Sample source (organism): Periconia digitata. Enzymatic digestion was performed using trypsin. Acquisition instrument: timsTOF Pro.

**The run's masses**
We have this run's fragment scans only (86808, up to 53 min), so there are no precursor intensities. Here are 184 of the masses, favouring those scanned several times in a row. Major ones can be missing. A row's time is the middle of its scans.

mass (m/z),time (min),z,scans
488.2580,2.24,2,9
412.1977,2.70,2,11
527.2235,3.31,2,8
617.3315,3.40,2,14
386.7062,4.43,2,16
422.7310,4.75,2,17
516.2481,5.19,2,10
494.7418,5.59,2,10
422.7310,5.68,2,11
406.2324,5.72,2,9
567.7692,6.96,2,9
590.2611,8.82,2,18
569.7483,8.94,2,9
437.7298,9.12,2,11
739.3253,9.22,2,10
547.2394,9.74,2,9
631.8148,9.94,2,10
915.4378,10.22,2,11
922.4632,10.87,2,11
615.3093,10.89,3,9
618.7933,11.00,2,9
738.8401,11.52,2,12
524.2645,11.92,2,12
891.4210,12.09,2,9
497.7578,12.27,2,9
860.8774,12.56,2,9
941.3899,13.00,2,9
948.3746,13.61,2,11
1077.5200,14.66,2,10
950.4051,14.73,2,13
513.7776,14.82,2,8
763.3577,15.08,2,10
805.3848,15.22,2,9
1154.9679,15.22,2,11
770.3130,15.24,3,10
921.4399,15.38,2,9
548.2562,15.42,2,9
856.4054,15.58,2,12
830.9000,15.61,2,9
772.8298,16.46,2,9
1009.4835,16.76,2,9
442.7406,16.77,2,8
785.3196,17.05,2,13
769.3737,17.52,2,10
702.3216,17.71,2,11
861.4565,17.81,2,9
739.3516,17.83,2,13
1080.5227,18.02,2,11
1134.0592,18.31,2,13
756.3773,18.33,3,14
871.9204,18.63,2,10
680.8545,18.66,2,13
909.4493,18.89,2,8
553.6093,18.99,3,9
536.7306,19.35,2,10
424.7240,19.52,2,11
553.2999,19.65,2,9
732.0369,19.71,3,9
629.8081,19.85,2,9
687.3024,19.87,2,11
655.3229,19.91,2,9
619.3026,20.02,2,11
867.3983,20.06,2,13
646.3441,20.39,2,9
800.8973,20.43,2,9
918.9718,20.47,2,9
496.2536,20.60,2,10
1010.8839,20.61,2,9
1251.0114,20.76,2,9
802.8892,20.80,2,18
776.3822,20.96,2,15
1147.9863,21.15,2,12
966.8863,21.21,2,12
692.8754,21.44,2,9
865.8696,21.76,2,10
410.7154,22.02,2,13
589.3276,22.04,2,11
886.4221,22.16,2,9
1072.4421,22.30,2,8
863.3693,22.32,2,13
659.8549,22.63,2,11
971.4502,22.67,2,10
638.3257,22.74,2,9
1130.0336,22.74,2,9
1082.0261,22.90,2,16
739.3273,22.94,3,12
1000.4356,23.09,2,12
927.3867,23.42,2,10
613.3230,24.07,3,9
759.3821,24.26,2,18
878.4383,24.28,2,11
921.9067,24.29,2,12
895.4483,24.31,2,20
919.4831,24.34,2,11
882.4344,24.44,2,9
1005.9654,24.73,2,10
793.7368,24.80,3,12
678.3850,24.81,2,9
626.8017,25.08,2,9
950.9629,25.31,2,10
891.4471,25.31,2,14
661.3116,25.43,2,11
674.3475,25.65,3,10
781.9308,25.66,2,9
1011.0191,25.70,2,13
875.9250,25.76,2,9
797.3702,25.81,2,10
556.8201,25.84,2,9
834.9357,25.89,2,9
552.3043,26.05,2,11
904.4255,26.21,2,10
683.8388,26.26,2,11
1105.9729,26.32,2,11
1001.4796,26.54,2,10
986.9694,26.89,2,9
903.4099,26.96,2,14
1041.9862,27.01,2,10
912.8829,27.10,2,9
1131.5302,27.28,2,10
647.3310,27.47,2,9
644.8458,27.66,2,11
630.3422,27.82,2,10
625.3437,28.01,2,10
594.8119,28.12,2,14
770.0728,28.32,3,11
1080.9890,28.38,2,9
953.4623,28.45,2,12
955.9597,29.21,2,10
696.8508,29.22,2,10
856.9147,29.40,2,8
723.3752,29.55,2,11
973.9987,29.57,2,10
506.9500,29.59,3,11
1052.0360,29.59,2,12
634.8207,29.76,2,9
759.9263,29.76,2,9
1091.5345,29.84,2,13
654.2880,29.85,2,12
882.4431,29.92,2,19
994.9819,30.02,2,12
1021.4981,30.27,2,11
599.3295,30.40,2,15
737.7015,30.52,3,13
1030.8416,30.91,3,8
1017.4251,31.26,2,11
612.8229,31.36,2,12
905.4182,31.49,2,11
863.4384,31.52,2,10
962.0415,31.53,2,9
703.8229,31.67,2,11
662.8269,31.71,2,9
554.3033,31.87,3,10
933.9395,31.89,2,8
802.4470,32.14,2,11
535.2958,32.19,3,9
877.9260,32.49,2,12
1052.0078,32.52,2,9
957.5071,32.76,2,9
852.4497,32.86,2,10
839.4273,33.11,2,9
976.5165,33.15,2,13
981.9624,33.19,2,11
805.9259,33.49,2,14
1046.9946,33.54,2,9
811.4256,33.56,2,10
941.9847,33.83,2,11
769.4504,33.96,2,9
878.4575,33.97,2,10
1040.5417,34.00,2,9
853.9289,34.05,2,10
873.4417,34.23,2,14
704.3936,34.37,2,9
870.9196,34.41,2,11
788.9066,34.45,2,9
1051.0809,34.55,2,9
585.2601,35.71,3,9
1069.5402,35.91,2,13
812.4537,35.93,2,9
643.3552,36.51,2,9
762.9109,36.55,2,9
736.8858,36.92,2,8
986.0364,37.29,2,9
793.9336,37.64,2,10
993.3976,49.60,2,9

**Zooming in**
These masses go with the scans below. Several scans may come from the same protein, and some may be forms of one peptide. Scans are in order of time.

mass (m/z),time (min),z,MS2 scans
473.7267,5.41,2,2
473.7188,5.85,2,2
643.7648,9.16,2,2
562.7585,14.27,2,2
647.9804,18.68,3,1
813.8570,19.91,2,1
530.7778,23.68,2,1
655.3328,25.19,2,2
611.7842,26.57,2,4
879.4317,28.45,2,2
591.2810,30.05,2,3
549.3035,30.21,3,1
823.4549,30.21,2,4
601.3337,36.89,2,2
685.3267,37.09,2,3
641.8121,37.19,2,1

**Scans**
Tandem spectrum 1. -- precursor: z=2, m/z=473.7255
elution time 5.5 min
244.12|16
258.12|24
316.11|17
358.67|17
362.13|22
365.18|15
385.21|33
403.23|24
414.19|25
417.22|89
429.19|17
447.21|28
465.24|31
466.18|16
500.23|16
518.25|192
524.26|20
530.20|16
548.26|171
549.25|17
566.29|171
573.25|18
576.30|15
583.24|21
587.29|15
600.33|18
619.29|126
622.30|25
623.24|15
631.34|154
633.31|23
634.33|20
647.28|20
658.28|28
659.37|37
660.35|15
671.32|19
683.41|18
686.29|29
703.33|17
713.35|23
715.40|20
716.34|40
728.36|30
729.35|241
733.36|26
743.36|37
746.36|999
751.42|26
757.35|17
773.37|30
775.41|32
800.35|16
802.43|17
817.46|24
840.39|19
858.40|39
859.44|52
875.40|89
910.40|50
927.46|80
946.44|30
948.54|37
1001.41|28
Candidate peptides:
1. AEDLANDAK (0.99)
Protein: Calcofluor white hypersensitive protein (PDIGIT_LOCUS6567, A0A9W4UCR2)
Matched peaks: 746.36 -> y7+ | 518.25 -> y5+ | 631.34 -> y6+ | 875.40 -> y8+ | 946.44 -> precursor+ | 728.36 -> y7-H2O+ | 447.21 -> y4+ | 414.19 -> int. DLAN | 316.11 -> b3+ | 429.19 -> b4+ | 500.23 -> b5+ | 365.18 -> y7-NH3++

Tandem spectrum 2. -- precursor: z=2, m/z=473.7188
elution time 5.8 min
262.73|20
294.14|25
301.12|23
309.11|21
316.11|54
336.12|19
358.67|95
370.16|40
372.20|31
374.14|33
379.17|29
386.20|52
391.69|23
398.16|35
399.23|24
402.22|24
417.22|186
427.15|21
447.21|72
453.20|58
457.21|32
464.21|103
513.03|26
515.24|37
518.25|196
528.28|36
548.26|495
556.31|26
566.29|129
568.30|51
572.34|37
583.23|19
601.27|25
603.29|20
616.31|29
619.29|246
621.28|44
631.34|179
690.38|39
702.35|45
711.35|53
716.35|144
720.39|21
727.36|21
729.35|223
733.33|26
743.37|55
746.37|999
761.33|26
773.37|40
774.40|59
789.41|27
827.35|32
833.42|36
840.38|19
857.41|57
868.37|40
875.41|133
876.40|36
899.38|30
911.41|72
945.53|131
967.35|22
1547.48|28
The same precursor as scan 1 and at about the same time. Shared peaks include scan 1's b3+, y4+, y5+, y6+, y7+ and y8+.
Candidate peptides:
1. AEDLANDAK (0.99)
Protein: Calcofluor white hypersensitive protein (PDIGIT_LOCUS6567, A0A9W4UCR2)
Matched peaks: 746.37 -> y7+ | 729.35 -> y7-NH3+ | 518.25 -> y5+ | 631.34 -> y6+ | 875.41 -> y8+ | 447.21 -> y4+ | 857.41 -> y8-H2O+ | 316.11 -> b3+

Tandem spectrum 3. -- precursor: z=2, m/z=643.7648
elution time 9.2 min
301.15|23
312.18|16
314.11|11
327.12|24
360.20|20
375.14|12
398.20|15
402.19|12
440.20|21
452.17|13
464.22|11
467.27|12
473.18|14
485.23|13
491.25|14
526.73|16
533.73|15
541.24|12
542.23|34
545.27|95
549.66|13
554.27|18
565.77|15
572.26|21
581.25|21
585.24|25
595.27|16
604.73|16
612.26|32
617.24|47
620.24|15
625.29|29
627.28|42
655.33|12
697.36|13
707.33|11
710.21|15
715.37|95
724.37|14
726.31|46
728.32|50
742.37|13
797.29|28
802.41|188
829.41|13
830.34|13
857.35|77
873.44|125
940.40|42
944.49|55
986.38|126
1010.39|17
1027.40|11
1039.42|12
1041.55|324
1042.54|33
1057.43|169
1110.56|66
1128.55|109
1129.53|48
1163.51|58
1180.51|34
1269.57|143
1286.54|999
Candidate peptides:
1. TQAEEWDDHR (0.90)
Protein: HD domain-containing protein (PDIGIT_LOCUS2533, A0A9W4XI99)
Matched peaks: 1286.54 -> precursor+ | 1057.43 -> y8+ | 986.38 -> y7+ | 857.35 -> y6+ | 728.32 -> y5+ | 542.23 -> y4+ | 301.15 -> b3+ | 312.18 -> y2+ | 1039.42 -> y8-H2O+

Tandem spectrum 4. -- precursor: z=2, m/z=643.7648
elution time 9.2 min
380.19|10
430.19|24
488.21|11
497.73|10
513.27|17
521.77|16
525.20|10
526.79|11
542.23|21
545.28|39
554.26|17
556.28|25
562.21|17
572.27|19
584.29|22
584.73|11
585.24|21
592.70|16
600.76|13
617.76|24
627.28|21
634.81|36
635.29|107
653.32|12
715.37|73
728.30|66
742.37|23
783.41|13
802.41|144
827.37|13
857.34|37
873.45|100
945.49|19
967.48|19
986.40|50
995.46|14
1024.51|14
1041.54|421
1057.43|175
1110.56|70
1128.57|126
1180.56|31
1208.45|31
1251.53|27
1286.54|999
The same precursor as scan 3 and at about the same time. The peaks in common include scan 3's y4+, y5+, y6+, y7+ and y8+.
Candidate peptides:
1. TQAEEWDDHR (0.90)
Protein: HD domain-containing protein (PDIGIT_LOCUS2533, A0A9W4XI99)
Matched peaks: 1286.54 -> precursor+ | 1057.43 -> y8+ | 728.30 -> y5+ | 986.40 -> y7+ | 857.34 -> y6+ | 430.19 -> b4+ | 542.23 -> y4+ | 584.73 -> y9-NH3++ | 525.20 -> y4-NH3+
Probably co-isolated: ASSPAASAVGQGQR (2+), giving 545.28 -> y5+ | 572.27 -> b7+ | 742.37 -> b9+ | 802.41 -> y8+ | 873.45 -> y9+ | 1041.54 -> y11+ | 1128.57 -> y12+

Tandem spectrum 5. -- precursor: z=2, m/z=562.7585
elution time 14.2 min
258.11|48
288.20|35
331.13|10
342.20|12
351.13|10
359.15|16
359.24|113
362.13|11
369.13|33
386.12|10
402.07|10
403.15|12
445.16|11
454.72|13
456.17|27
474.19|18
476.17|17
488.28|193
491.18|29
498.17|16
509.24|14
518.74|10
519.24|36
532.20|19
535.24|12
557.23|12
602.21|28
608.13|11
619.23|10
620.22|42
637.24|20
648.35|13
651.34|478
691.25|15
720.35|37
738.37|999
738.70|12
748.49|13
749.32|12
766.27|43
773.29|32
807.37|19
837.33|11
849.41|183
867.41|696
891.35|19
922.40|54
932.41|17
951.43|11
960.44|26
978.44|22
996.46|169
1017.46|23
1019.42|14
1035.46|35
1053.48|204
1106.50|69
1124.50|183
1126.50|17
Candidate peptides:
1. AGEESYEALR (0.99)
Protein: Calcofluor white hypersensitive protein (PDIGIT_LOCUS6567, A0A9W4UCR2)
Matched peaks: 738.37 -> y6+ | 867.41 -> y7+ | 651.34 -> y5+ | 1053.48 -> y9+ | 488.28 -> y4+ | 849.41 -> y7-H2O+ | 996.46 -> y8+ | 359.24 -> y3+ | 258.11 -> b3+ | 766.27 -> b7+ | 720.35 -> y6-H2O+ | 1035.46 -> y9-H2O+ | 288.20 -> y2+ | 369.13 -> b4-H2O+ | 456.17 -> b5-H2O+ | 978.44 -> y8-H2O+ | 637.24 -> b6+ | 474.19 -> b5+ | 932.41 -> b9-H2O+ | 342.20 -> y3-NH3+ | 837.33 -> b8+ | 518.74 -> y9-NH3++ | 619.23 -> b6-H2O+

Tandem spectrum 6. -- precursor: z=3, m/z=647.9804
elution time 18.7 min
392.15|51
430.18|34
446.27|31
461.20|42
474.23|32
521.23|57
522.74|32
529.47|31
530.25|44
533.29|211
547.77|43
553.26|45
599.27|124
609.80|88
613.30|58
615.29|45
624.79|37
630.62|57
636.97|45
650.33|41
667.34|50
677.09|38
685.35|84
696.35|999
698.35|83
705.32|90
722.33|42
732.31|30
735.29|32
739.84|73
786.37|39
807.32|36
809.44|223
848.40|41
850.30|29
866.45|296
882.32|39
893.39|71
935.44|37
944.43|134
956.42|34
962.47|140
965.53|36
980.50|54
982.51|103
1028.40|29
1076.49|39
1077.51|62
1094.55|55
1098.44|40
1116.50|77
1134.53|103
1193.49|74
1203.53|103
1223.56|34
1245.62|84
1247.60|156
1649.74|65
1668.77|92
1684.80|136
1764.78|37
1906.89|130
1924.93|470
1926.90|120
Candidate peptides:
1. EKPQTTYNNGLYSIGEK (0.99)
Protein: HD domain-containing protein (PDIGIT_LOCUS2533, A0A9W4XI99)
Matched peaks: 696.35 -> y6+ | 866.45 -> y8+ | 809.44 -> y7+ | 533.29 -> y5+ | 962.47 -> b8+ | 1684.80 -> y15+ | 944.43 -> b8-H2O+ | 705.32 -> b12++ | 685.35 -> b6+ | 1116.50 -> b10-NH3+ | 739.84 -> b13-H2O++ | 1649.74 -> b15-NH3+ | 1077.51 -> y10-NH3+ | 1094.55 -> y10+ | 980.50 -> y9+ | 392.15 -> int. YNN | 667.34 -> b6-H2O+ | 615.29 -> b11-NH3++ | 530.25 -> b9-NH3++ | 547.77 -> y10++ | 848.40 -> b7+ | 1076.49 -> b9+ | 446.27 -> y4+

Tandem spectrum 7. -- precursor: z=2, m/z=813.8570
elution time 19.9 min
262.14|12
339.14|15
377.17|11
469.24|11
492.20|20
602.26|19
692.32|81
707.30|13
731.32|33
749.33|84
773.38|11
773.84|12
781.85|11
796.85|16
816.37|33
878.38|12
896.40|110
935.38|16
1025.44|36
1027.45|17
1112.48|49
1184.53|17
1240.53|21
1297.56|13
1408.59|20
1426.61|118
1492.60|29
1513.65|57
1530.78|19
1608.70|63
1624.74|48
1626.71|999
Candidate peptides:
1. LSEGGASEFGTVDDSR (0.99)
Protein: FAD dependent oxidoreductase domain-containing protein (PDIGIT_LOCUS5620, A0A9W4UC22)
Matched peaks: 1626.71 -> precursor+ | 1426.61 -> y14+ | 896.40 -> y8+ | 749.33 -> y7+ | 692.32 -> y6+ | 1513.65 -> y15+ | 1112.48 -> y10+ | 1025.44 -> y9+ | 731.32 -> b8+ | 1240.53 -> y12+ | 1408.59 -> y14-H2O+ | 492.20 -> y4+ | 935.38 -> b10+ | 1297.56 -> y13+ | 878.38 -> b9+ | 377.17 -> y3+

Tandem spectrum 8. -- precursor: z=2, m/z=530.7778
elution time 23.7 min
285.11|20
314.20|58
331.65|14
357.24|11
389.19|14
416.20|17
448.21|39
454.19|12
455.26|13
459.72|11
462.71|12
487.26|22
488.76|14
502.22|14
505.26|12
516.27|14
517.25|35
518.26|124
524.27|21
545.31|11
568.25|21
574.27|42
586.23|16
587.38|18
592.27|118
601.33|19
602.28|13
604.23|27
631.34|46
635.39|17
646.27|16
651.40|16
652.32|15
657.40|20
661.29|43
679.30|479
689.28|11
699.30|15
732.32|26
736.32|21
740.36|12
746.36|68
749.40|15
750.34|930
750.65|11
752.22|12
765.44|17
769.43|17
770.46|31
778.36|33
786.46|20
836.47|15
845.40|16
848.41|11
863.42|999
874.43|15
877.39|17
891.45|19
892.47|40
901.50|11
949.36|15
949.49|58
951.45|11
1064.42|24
Candidate peptides: unassigned

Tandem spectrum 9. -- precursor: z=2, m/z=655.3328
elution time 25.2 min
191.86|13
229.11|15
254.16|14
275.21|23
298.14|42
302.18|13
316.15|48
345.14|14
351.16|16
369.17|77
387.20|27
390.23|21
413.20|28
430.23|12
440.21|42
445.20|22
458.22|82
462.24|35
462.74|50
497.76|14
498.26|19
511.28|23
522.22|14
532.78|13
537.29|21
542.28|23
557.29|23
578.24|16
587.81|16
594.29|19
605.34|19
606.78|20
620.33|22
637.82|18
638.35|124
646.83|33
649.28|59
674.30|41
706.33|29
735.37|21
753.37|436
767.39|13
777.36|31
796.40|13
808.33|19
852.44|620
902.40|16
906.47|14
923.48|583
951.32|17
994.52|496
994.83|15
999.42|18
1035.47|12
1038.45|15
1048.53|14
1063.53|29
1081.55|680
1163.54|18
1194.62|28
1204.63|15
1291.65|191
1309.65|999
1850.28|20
Candidate peptides:
1. DLSAAVDTFDKK (0.99)
Protein: Calcofluor white hypersensitive protein (PDIGIT_LOCUS6567, A0A9W4UCR2)
Matched peaks: 1309.65 -> precursor+ | 1081.55 -> y10+ | 852.44 -> y7+ | 923.48 -> y8+ | 994.52 -> y9+ | 753.37 -> y6+ | 638.35 -> y5+ | 458.22 -> b5+ | 369.17 -> b4-H2O+ | 316.15 -> b3+ | 440.21 -> b5-H2O+ | 298.14 -> b3-H2O+ | 462.24 -> y8++ | 1063.53 -> y10-H2O+ | 1194.62 -> y11+ | 557.29 -> b6+ | 275.21 -> y2+ | 735.37 -> y6-H2O+ | 390.23 -> y3+ | 1163.54 -> b11+ | 229.11 -> b2+ | 497.76 -> y9++ | 430.23 -> a5+

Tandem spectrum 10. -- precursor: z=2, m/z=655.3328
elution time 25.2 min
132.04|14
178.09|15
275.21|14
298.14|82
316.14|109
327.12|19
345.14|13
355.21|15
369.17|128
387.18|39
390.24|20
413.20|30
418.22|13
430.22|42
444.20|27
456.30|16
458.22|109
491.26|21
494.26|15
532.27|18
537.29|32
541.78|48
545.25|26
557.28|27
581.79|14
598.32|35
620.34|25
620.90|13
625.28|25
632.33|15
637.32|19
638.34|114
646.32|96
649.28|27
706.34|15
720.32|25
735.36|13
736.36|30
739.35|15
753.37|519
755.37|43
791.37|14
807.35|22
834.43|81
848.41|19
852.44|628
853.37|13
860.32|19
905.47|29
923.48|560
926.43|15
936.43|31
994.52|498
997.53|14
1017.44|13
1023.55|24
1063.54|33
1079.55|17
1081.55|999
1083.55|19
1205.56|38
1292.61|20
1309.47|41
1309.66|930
The same precursor as scan 9 and at about the same time. The peaks in common include scan 9's y2+, y3+, y5+, y6+, y7+, y8+, y9+ and y10+.
Candidate peptides:
1. DLSAAVDTFDKK (0.99)
Protein: Calcofluor white hypersensitive protein (PDIGIT_LOCUS6567, A0A9W4UCR2)
Matched peaks: 1081.55 -> y10+ | 1309.66 -> precursor+ | 852.44 -> y7+ | 923.48 -> y8+ | 753.37 -> y6+ | 994.52 -> y9+ | 369.17 -> b4-H2O+ | 638.34 -> y5+ | 316.14 -> b3+ | 458.22 -> b5+ | 646.32 -> precursor-H2O++ | 298.14 -> b3-H2O+ | 834.43 -> y7-H2O+ | 755.37 -> b8-H2O+ | 430.22 -> a5+ | 387.18 -> b4+ | 1063.54 -> y10-H2O+ | 537.29 -> y4+ | 736.36 -> y6-NH3+ | 905.47 -> y8-H2O+ | 557.28 -> b6+ | 620.34 -> y5-H2O+ | 390.24 -> y3+ | 532.27 -> y10-H2O++ | 275.21 -> y2+ | 418.22 -> y7-NH3++ | 735.36 -> y6-H2O+ | 1017.44 -> b10-H2O+

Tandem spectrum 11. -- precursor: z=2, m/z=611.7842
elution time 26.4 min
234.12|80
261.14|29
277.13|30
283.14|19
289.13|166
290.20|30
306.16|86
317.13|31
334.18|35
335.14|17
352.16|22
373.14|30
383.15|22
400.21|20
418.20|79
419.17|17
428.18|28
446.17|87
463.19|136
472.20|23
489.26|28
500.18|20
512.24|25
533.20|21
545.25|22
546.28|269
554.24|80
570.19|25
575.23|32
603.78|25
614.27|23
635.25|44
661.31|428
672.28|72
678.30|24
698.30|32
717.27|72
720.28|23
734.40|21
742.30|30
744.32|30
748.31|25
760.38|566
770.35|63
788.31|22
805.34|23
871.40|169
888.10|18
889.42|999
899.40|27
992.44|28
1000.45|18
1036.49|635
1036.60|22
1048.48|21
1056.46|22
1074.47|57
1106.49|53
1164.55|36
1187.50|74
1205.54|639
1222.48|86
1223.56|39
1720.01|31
Candidate peptides:
1. WFEVDGAEAAK (0.99)
Protein: HD domain-containing protein (PDIGIT_LOCUS2533, A0A9W4XI99)
Matched peaks: 889.42 -> y9+ | 1036.49 -> y10+ | 760.38 -> y8+ | 661.31 -> y7+ | 546.28 -> y6+ | 871.40 -> y9-H2O+ | 463.19 -> b3+ | 306.16 -> a2+ | 805.34 -> b7+ | 400.21 -> y4-H2O+

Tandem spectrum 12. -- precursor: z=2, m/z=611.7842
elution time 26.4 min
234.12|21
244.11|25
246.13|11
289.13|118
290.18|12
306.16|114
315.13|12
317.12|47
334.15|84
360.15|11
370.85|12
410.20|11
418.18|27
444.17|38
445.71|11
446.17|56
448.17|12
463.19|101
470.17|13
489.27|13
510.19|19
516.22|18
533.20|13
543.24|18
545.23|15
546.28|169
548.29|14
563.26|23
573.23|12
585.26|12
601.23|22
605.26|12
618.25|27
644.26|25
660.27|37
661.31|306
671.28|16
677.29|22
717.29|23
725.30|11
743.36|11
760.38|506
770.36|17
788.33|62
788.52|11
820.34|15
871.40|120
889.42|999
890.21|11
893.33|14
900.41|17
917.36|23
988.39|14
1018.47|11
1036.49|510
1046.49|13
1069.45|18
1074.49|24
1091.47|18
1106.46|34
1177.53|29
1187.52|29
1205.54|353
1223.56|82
The same precursor as scan 11 and at about the same time. Shared peaks include scan 11's b3+, y6+, y7+, y8+, y9+ and y10+.
Candidate peptides:
1. WFEVDGAEAAK (0.99)
Protein: HD domain-containing protein (PDIGIT_LOCUS2533, A0A9W4XI99)
Matched peaks: 889.42 -> y9+ | 1036.49 -> y10+ | 760.38 -> y8+ | 661.31 -> y7+ | 546.28 -> y6+ | 871.40 -> y9-H2O+ | 306.16 -> a2+ | 463.19 -> b3+ | 334.15 -> b2+ | 677.29 -> b5+ | 489.27 -> y5+ | 1018.47 -> y10-H2O+ | 743.36 -> y8-NH3+

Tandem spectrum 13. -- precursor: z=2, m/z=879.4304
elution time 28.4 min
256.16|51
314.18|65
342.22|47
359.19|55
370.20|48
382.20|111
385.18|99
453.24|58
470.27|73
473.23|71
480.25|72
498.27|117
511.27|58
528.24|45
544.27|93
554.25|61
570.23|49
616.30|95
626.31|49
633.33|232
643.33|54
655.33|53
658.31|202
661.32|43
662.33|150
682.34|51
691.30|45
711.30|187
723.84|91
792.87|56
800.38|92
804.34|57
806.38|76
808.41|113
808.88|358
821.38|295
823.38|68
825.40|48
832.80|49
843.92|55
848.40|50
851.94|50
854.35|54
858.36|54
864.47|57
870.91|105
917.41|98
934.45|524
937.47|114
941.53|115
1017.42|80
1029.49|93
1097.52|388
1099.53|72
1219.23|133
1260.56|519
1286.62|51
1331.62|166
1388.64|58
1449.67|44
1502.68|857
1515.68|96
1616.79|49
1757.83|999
Candidate peptides:
1. AALGGGAYYLYNAGGDPK (0.99)
Protein: Calcofluor white hypersensitive protein (PDIGIT_LOCUS6567, A0A9W4UCR2)
Matched peaks: 1757.83 -> precursor+ | 1502.68 -> y15+ | 934.45 -> y9+ | 1260.56 -> y11+ | 1097.52 -> y10+ | 821.38 -> y8+ | 633.33 -> a8+ | 658.31 -> y7+ | 1331.62 -> y12+ | 498.27 -> b7+ | 937.47 -> b10+ | 870.91 -> precursor-NH3++ | 544.27 -> y6+ | 806.38 -> b9-H2O+ | 470.27 -> a7+ | 480.25 -> b7-H2O+ | 473.23 -> y5+ | 554.25 -> int. YLYN | 1388.64 -> y13+ | 804.34 -> y8-NH3+ | 843.92 -> y17++ | 359.19 -> y3+ | 643.33 -> b8-H2O+ | 256.16 -> b3+ | 370.20 -> b5+ | 661.32 -> b8+

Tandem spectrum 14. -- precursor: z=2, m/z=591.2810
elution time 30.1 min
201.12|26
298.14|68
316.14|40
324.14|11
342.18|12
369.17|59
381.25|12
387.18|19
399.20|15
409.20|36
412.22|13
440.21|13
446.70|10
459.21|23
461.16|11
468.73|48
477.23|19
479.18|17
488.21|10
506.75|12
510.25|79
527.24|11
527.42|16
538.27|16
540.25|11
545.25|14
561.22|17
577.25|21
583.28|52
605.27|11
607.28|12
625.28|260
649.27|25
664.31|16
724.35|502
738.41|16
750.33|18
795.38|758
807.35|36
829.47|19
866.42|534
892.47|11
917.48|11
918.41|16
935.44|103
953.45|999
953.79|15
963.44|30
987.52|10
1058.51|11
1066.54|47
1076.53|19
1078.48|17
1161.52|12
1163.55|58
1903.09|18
Against scan 9, the neutral mass is about 128.10 Da lighter. Shared peaks include that scan's b3+. Moved by the same mass: that scan's y5+ to 510.25 (y4+ here), y6+ to 625.28 (y5+ here), y7+ to 724.35 (y6+ here), y8+ to 795.38 (y7+ here), y9+ to 866.42 (y8+ here).
Candidate peptides:
1. DLSAAVDTFDK (0.99)
Protein: Calcofluor white hypersensitive protein (PDIGIT_LOCUS6567, A0A9W4UCR2)
Matched peaks: 953.45 -> y9+ | 795.38 -> y7+ | 866.42 -> y8+ | 724.35 -> y6+ | 625.28 -> y5+ | 935.44 -> y9-H2O+ | 510.25 -> y4+ | 298.14 -> b3-H2O+ | 369.17 -> b4-H2O+ | 1066.54 -> y10+ | 316.14 -> b3+ | 409.20 -> y3+ | 201.12 -> a2+ | 387.18 -> b4+ | 477.23 -> y9++ | 440.21 -> b5-H2O+

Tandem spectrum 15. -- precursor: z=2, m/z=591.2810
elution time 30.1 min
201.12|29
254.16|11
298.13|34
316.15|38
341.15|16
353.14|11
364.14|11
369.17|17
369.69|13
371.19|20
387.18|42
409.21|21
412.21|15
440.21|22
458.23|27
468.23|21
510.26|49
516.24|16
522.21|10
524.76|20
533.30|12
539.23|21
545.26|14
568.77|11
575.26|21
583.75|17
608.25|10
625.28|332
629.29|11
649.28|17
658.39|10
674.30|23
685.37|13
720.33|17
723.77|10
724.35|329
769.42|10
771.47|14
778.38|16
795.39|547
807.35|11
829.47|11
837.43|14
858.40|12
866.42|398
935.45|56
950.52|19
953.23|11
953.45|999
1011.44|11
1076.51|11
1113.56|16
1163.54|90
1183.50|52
Same precursor as scan 14 and at about the same time. Shared peaks include scan 14's b4+, y3+, y4+, y5+, y6+, y7+, y8+ and y9+.
Candidate peptides:
1. DLSAAVDTFDK (0.99)
Protein: Calcofluor white hypersensitive protein (PDIGIT_LOCUS6567, A0A9W4UCR2)
Matched peaks: 953.45 -> y9+ | 795.39 -> y7+ | 866.42 -> y8+ | 625.28 -> y5+ | 724.35 -> y6+ | 935.45 -> y9-H2O+ | 510.26 -> y4+ | 387.18 -> b4+ | 316.15 -> b3+ | 298.13 -> b3-H2O+ | 201.12 -> a2+ | 458.23 -> b5+ | 440.21 -> b5-H2O+ | 409.21 -> y3+ | 468.23 -> y9-H2O++ | 524.76 -> y10-H2O++ | 369.17 -> b4-H2O+ | 608.25 -> y5-NH3+

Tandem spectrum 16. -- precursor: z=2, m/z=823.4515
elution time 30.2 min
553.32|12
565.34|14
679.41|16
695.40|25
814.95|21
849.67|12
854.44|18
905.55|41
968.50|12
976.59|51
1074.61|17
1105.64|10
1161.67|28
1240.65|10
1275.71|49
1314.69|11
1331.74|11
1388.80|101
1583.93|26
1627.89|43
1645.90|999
Candidate peptides:
1. AWINGQALINHLPAK (0.99)
Protein: HD domain-containing protein (PDIGIT_LOCUS2533, A0A9W4XI99)
Matched peaks: 1645.90 -> precursor+ | 1388.80 -> y13+ | 976.59 -> y9+ | 1275.71 -> y12+ | 905.55 -> y8+ | 1161.67 -> y11+ | 814.95 -> precursor-NH3++ | 854.44 -> b8+ | 565.34 -> y5+ | 1314.69 -> b12-NH3+

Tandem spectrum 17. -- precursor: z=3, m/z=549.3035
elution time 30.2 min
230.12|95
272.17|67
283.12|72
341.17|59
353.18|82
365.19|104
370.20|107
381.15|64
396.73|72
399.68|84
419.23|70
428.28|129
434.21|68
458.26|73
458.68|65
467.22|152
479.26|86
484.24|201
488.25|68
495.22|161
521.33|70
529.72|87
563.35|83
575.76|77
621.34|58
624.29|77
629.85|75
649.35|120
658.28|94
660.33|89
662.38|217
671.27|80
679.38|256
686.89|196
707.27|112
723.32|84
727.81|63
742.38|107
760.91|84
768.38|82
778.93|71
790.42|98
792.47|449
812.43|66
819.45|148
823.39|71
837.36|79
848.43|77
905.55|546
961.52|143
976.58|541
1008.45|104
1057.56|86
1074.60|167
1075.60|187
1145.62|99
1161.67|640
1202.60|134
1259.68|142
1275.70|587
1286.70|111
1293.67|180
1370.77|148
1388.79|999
Same neutral mass as scan 16, at another charge and at about the same time. Shared peaks include scan 16's y8+, y9+, y11+, y12+ and y13+.
Candidate peptides:
1. AWINGQALINHLPAK (0.99)
Protein: HD domain-containing protein (PDIGIT_LOCUS2533, A0A9W4XI99)
Matched peaks: 1388.79 -> y13+ | 1161.67 -> y11+ | 1275.70 -> y12+ | 905.55 -> y8+ | 976.58 -> y9+ | 792.47 -> y7+ | 679.38 -> y6+ | 428.28 -> y4+ | 370.20 -> int. GQAL | 230.12 -> a2+ | 629.85 -> y12-NH3++ | 396.73 -> y7++ | 419.23 -> int. HLPA

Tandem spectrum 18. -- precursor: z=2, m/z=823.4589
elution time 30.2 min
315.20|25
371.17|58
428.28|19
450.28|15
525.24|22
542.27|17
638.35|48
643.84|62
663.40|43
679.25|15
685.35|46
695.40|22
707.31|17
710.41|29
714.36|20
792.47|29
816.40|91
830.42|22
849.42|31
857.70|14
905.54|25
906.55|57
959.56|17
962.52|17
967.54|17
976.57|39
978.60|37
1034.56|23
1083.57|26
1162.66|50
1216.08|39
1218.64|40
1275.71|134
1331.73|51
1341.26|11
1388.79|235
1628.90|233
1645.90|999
The same neutral mass as scan 17, in a different charge state and at about the same time. The peaks in common include that scan's y4+, y7+, y8+, y12+ and y13+.
Candidate peptides:
1. AWINGQALINHLPAK (0.99)
Protein: HD domain-containing protein (PDIGIT_LOCUS2533, A0A9W4XI99)
Matched peaks: 1645.90 -> precursor+ | 1388.79 -> y13+ | 1275.71 -> y12+ | 1331.73 -> b12+ | 638.35 -> y12++ | 1218.64 -> b11+ | 792.47 -> y7+ | 905.54 -> y8+ | 315.20 -> y3+ | 525.24 -> b5-NH3+ | 428.28 -> y4+ | 542.27 -> b5+ | 967.54 -> b9+ | 959.56 -> y9-NH3+

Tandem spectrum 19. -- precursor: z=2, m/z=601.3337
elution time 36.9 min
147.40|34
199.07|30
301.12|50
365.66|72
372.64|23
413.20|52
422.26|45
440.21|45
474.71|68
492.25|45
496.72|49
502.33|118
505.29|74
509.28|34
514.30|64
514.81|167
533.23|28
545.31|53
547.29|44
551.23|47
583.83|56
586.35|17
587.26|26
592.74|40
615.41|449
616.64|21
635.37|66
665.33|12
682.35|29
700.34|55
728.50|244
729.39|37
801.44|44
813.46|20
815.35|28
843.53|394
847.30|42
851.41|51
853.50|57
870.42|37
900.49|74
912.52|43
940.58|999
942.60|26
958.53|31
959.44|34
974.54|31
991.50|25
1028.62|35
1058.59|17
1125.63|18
Candidate peptides:
1. SSSPDLLTLLR (0.99)
Protein: Cleavage/polyadenylation specificity factor A subunit N-terminal domain-containing protein (PDIGIT_LOCUS370, A0A9W4XJE9)
Matched peaks: 940.58 -> y8+ | 615.41 -> y5+ | 843.53 -> y7+ | 728.50 -> y6+ | 502.33 -> y4+ | 505.29 -> y9-H2O++ | 514.30 -> y9++ | 700.34 -> b7+ | 413.20 -> int. SPDL | 422.26 -> y7++ | 682.35 -> b7-H2O+ | 587.26 -> b6+

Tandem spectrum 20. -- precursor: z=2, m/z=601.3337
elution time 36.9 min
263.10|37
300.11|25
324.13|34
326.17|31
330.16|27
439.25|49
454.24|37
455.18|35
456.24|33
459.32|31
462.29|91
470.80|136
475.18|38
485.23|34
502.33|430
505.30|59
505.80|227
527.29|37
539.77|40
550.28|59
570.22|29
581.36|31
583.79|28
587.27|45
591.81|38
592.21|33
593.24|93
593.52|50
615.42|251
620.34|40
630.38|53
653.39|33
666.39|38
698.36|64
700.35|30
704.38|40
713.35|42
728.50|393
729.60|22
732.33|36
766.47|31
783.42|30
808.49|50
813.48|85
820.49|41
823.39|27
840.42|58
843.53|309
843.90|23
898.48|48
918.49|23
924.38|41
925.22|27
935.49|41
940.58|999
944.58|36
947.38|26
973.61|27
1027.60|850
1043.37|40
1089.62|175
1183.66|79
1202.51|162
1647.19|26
The same precursor as scan 19 and at about the same time. The peaks in common include scan 19's b6+, b7+, y4+, y5+, y6+, y7+ and y8+.
Candidate peptides:
1. SSSPDLLTLLR (0.99)
Protein: Cleavage/polyadenylation specificity factor A subunit N-terminal domain-containing protein (PDIGIT_LOCUS370, A0A9W4XJE9)
Matched peaks: 940.58 -> y8+ | 1027.60 -> y9+ | 502.33 -> y4+ | 728.50 -> y6+ | 843.53 -> y7+ | 615.42 -> y5+ | 505.80 -> y9-NH3++ | 470.80 -> y8++ | 587.27 -> b6+ | 653.39 -> int. PDLLTL | 326.17 -> int. PDL | 700.35 -> b7+ | 300.11 -> int. SPD

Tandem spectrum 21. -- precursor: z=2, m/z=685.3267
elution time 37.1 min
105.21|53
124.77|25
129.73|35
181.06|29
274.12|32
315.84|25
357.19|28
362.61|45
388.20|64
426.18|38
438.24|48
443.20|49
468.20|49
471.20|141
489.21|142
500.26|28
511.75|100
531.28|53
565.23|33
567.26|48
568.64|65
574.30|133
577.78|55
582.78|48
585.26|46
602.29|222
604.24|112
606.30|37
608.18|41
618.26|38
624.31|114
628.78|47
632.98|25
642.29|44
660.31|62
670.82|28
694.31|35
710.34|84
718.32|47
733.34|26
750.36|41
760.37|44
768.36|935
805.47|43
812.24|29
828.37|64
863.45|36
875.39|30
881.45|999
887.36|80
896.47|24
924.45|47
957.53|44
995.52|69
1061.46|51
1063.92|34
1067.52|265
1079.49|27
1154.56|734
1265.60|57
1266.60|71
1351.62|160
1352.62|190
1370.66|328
Candidate peptides:
1. SQSWLGSWFGSK (0.99)
Protein: Calcofluor white hypersensitive protein (PDIGIT_LOCUS6567, A0A9W4UCR2)
Matched peaks: 881.45 -> y8+ | 768.36 -> y7+ | 1154.56 -> y10+ | 1067.52 -> y9+ | 602.29 -> b5+ | 489.21 -> b4+ | 471.20 -> b4-H2O+ | 574.30 -> a5+ | 624.31 -> y5+ | 1266.60 -> y11-NH3+ isotope | 1265.60 -> y11-NH3+ | 577.78 -> y10++ | 1061.46 -> b9-H2O+ | 585.26 -> b5-NH3+ | 642.29 -> b6-NH3+ | 750.36 -> y7-H2O+ | 606.30 -> y5-H2O+ | 863.45 -> y8-H2O+ | 694.31 -> y6-NH3+ | 274.12 -> int. SW | 357.19 -> int. WLG | 1079.49 -> b9+

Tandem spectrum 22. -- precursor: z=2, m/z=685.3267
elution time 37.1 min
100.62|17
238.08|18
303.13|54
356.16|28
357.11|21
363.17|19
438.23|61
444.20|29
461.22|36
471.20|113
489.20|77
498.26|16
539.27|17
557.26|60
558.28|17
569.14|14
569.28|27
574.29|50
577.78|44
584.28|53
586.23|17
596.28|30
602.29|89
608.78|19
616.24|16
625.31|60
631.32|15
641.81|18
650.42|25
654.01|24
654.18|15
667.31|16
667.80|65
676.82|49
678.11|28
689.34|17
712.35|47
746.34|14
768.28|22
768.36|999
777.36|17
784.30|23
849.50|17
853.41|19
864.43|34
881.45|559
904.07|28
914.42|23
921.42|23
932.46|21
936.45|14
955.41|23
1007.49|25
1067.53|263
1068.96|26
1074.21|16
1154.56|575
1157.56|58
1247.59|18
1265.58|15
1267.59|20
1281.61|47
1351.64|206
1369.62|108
The same precursor as scan 21 and at about the same time. The peaks in common include that scan's b4+, b5+, y7+, y8+, y9+, y10+ and y10++.
Candidate peptides:
1. SQSWLGSWFGSK (0.99)
Protein: Calcofluor white hypersensitive protein (PDIGIT_LOCUS6567, A0A9W4UCR2)
Matched peaks: 768.36 -> y7+ | 1154.56 -> y10+ | 881.45 -> y8+ | 1067.53 -> y9+ | 471.20 -> b4-H2O+ | 602.29 -> b5+ | 489.20 -> b4+ | 438.23 -> y4+ | 303.13 -> b3+ | 584.28 -> b5-H2O+ | 574.29 -> a5+ | 676.82 -> precursor-NH3++ | 577.78 -> y10++ | 864.43 -> y8-NH3+ | 914.42 -> b8-H2O+ | 641.81 -> y11++ | 1265.58 -> y11-NH3+ | 746.34 -> b7+

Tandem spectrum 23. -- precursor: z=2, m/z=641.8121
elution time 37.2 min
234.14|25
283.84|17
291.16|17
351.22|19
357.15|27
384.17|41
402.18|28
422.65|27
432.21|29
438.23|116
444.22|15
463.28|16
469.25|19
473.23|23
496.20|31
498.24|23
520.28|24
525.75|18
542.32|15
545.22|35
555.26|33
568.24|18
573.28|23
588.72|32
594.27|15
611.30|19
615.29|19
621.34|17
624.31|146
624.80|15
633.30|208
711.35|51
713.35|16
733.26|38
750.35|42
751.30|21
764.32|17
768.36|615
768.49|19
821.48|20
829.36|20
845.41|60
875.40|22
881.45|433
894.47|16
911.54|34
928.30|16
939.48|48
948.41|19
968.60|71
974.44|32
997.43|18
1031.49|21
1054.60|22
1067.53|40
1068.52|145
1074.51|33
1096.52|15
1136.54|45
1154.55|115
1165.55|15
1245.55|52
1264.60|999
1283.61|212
Against scan 21, this peptide measures about 87.03 Da lighter. The peaks in common include scan 21's y5+, y7+, y8+, y9+ and y10+. Moved by the same mass: scan 21's b4+ to 402.18 (b3+ here).
Candidate peptides:
1. QSWLGSWFGSK (0.99)
Protein: Calcofluor white hypersensitive protein (PDIGIT_LOCUS6567, A0A9W4UCR2)
Matched peaks: 768.36 -> y7+ | 881.45 -> y8+ | 633.30 -> precursor-NH3++ | 624.31 -> y5+ | 438.23 -> y4+ | 1154.55 -> y10+ | 711.35 -> y6+ | 1136.54 -> y10-H2O+ | 750.35 -> y7-H2O+ | 384.17 -> b3-H2O+ | 1067.53 -> y9+ | 555.26 -> b5-NH3+ | 974.44 -> b8-H2O+ | 402.18 -> b3+ | 234.14 -> y2+ | 498.24 -> b4-NH3+ | 1031.49 -> b9-H2O+ | 525.75 -> y9-NH3++ | 291.16 -> y3+ | 444.22 -> int. SWLG

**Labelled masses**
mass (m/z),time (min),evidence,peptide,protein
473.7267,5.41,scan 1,AEDLANDAK,Calcofluor white hypersensitive protein (A0A9W4UCR2)
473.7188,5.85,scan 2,AEDLANDAK,Calcofluor white hypersensitive protein (A0A9W4UCR2)
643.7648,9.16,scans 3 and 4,TQAEEWDDHR,HD domain-containing protein (A0A9W4XI99)
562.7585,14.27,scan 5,AGEESYEALR,Calcofluor white hypersensitive protein (A0A9W4UCR2)
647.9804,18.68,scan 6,EKPQTTYNNGLYSIGEK,HD domain-containing protein (A0A9W4XI99)
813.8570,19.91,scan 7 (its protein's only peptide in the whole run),LSEGGASEFGTVDDSR,FAD dependent oxidoreductase domain-containing protein (A0A9W4UC22) (rests on one peptide)
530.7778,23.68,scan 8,unknown,-
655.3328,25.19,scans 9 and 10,DLSAAVDTFDKK,Calcofluor white hypersensitive protein (A0A9W4UCR2)
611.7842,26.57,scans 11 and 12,WFEVDGAEAAK,HD domain-containing protein (A0A9W4XI99)
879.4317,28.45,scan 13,AALGGGAYYLYNAGGDPK,Calcofluor white hypersensitive protein (A0A9W4UCR2)
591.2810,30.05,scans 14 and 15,DLSAAVDTFDK,Calcofluor white hypersensitive protein (A0A9W4UCR2)
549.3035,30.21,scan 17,AWINGQALINHLPAK,HD domain-containing protein (A0A9W4XI99)
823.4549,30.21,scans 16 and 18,AWINGQALINHLPAK,HD domain-containing protein (A0A9W4XI99)
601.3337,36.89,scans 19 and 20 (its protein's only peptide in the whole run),SSSPDLLTLLR,Cleavage/polyadenylation specificity factor A subunit N-terminal domain-containing protein (A0A9W4XJE9) (rests on one peptide)
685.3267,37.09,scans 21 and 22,SQSWLGSWFGSK,Calcofluor white hypersensitive protein (A0A9W4UCR2)
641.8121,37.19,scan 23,QSWLGSWFGSK,Calcofluor white hypersensitive protein (A0A9W4UCR2)

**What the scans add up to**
- Scans 1, 2, 5, 9, 10, 13, 14, 15, 21, 22 and 23: 7 peptides of Calcofluor white hypersensitive protein (PDIGIT_LOCUS6567, A0A9W4UCR2). These scans cover residues 12-29, 60-69, 72-80, 115-126 and 134-145 of its 145 residues.
- Scans 3, 4, 6, 11, 12, 16, 17 and 18: 4 peptides of HD domain-containing protein (PDIGIT_LOCUS2533, A0A9W4XI99). These scans cover residues 45-59, 92-102, 109-118 and 200-216 of its 240 residues.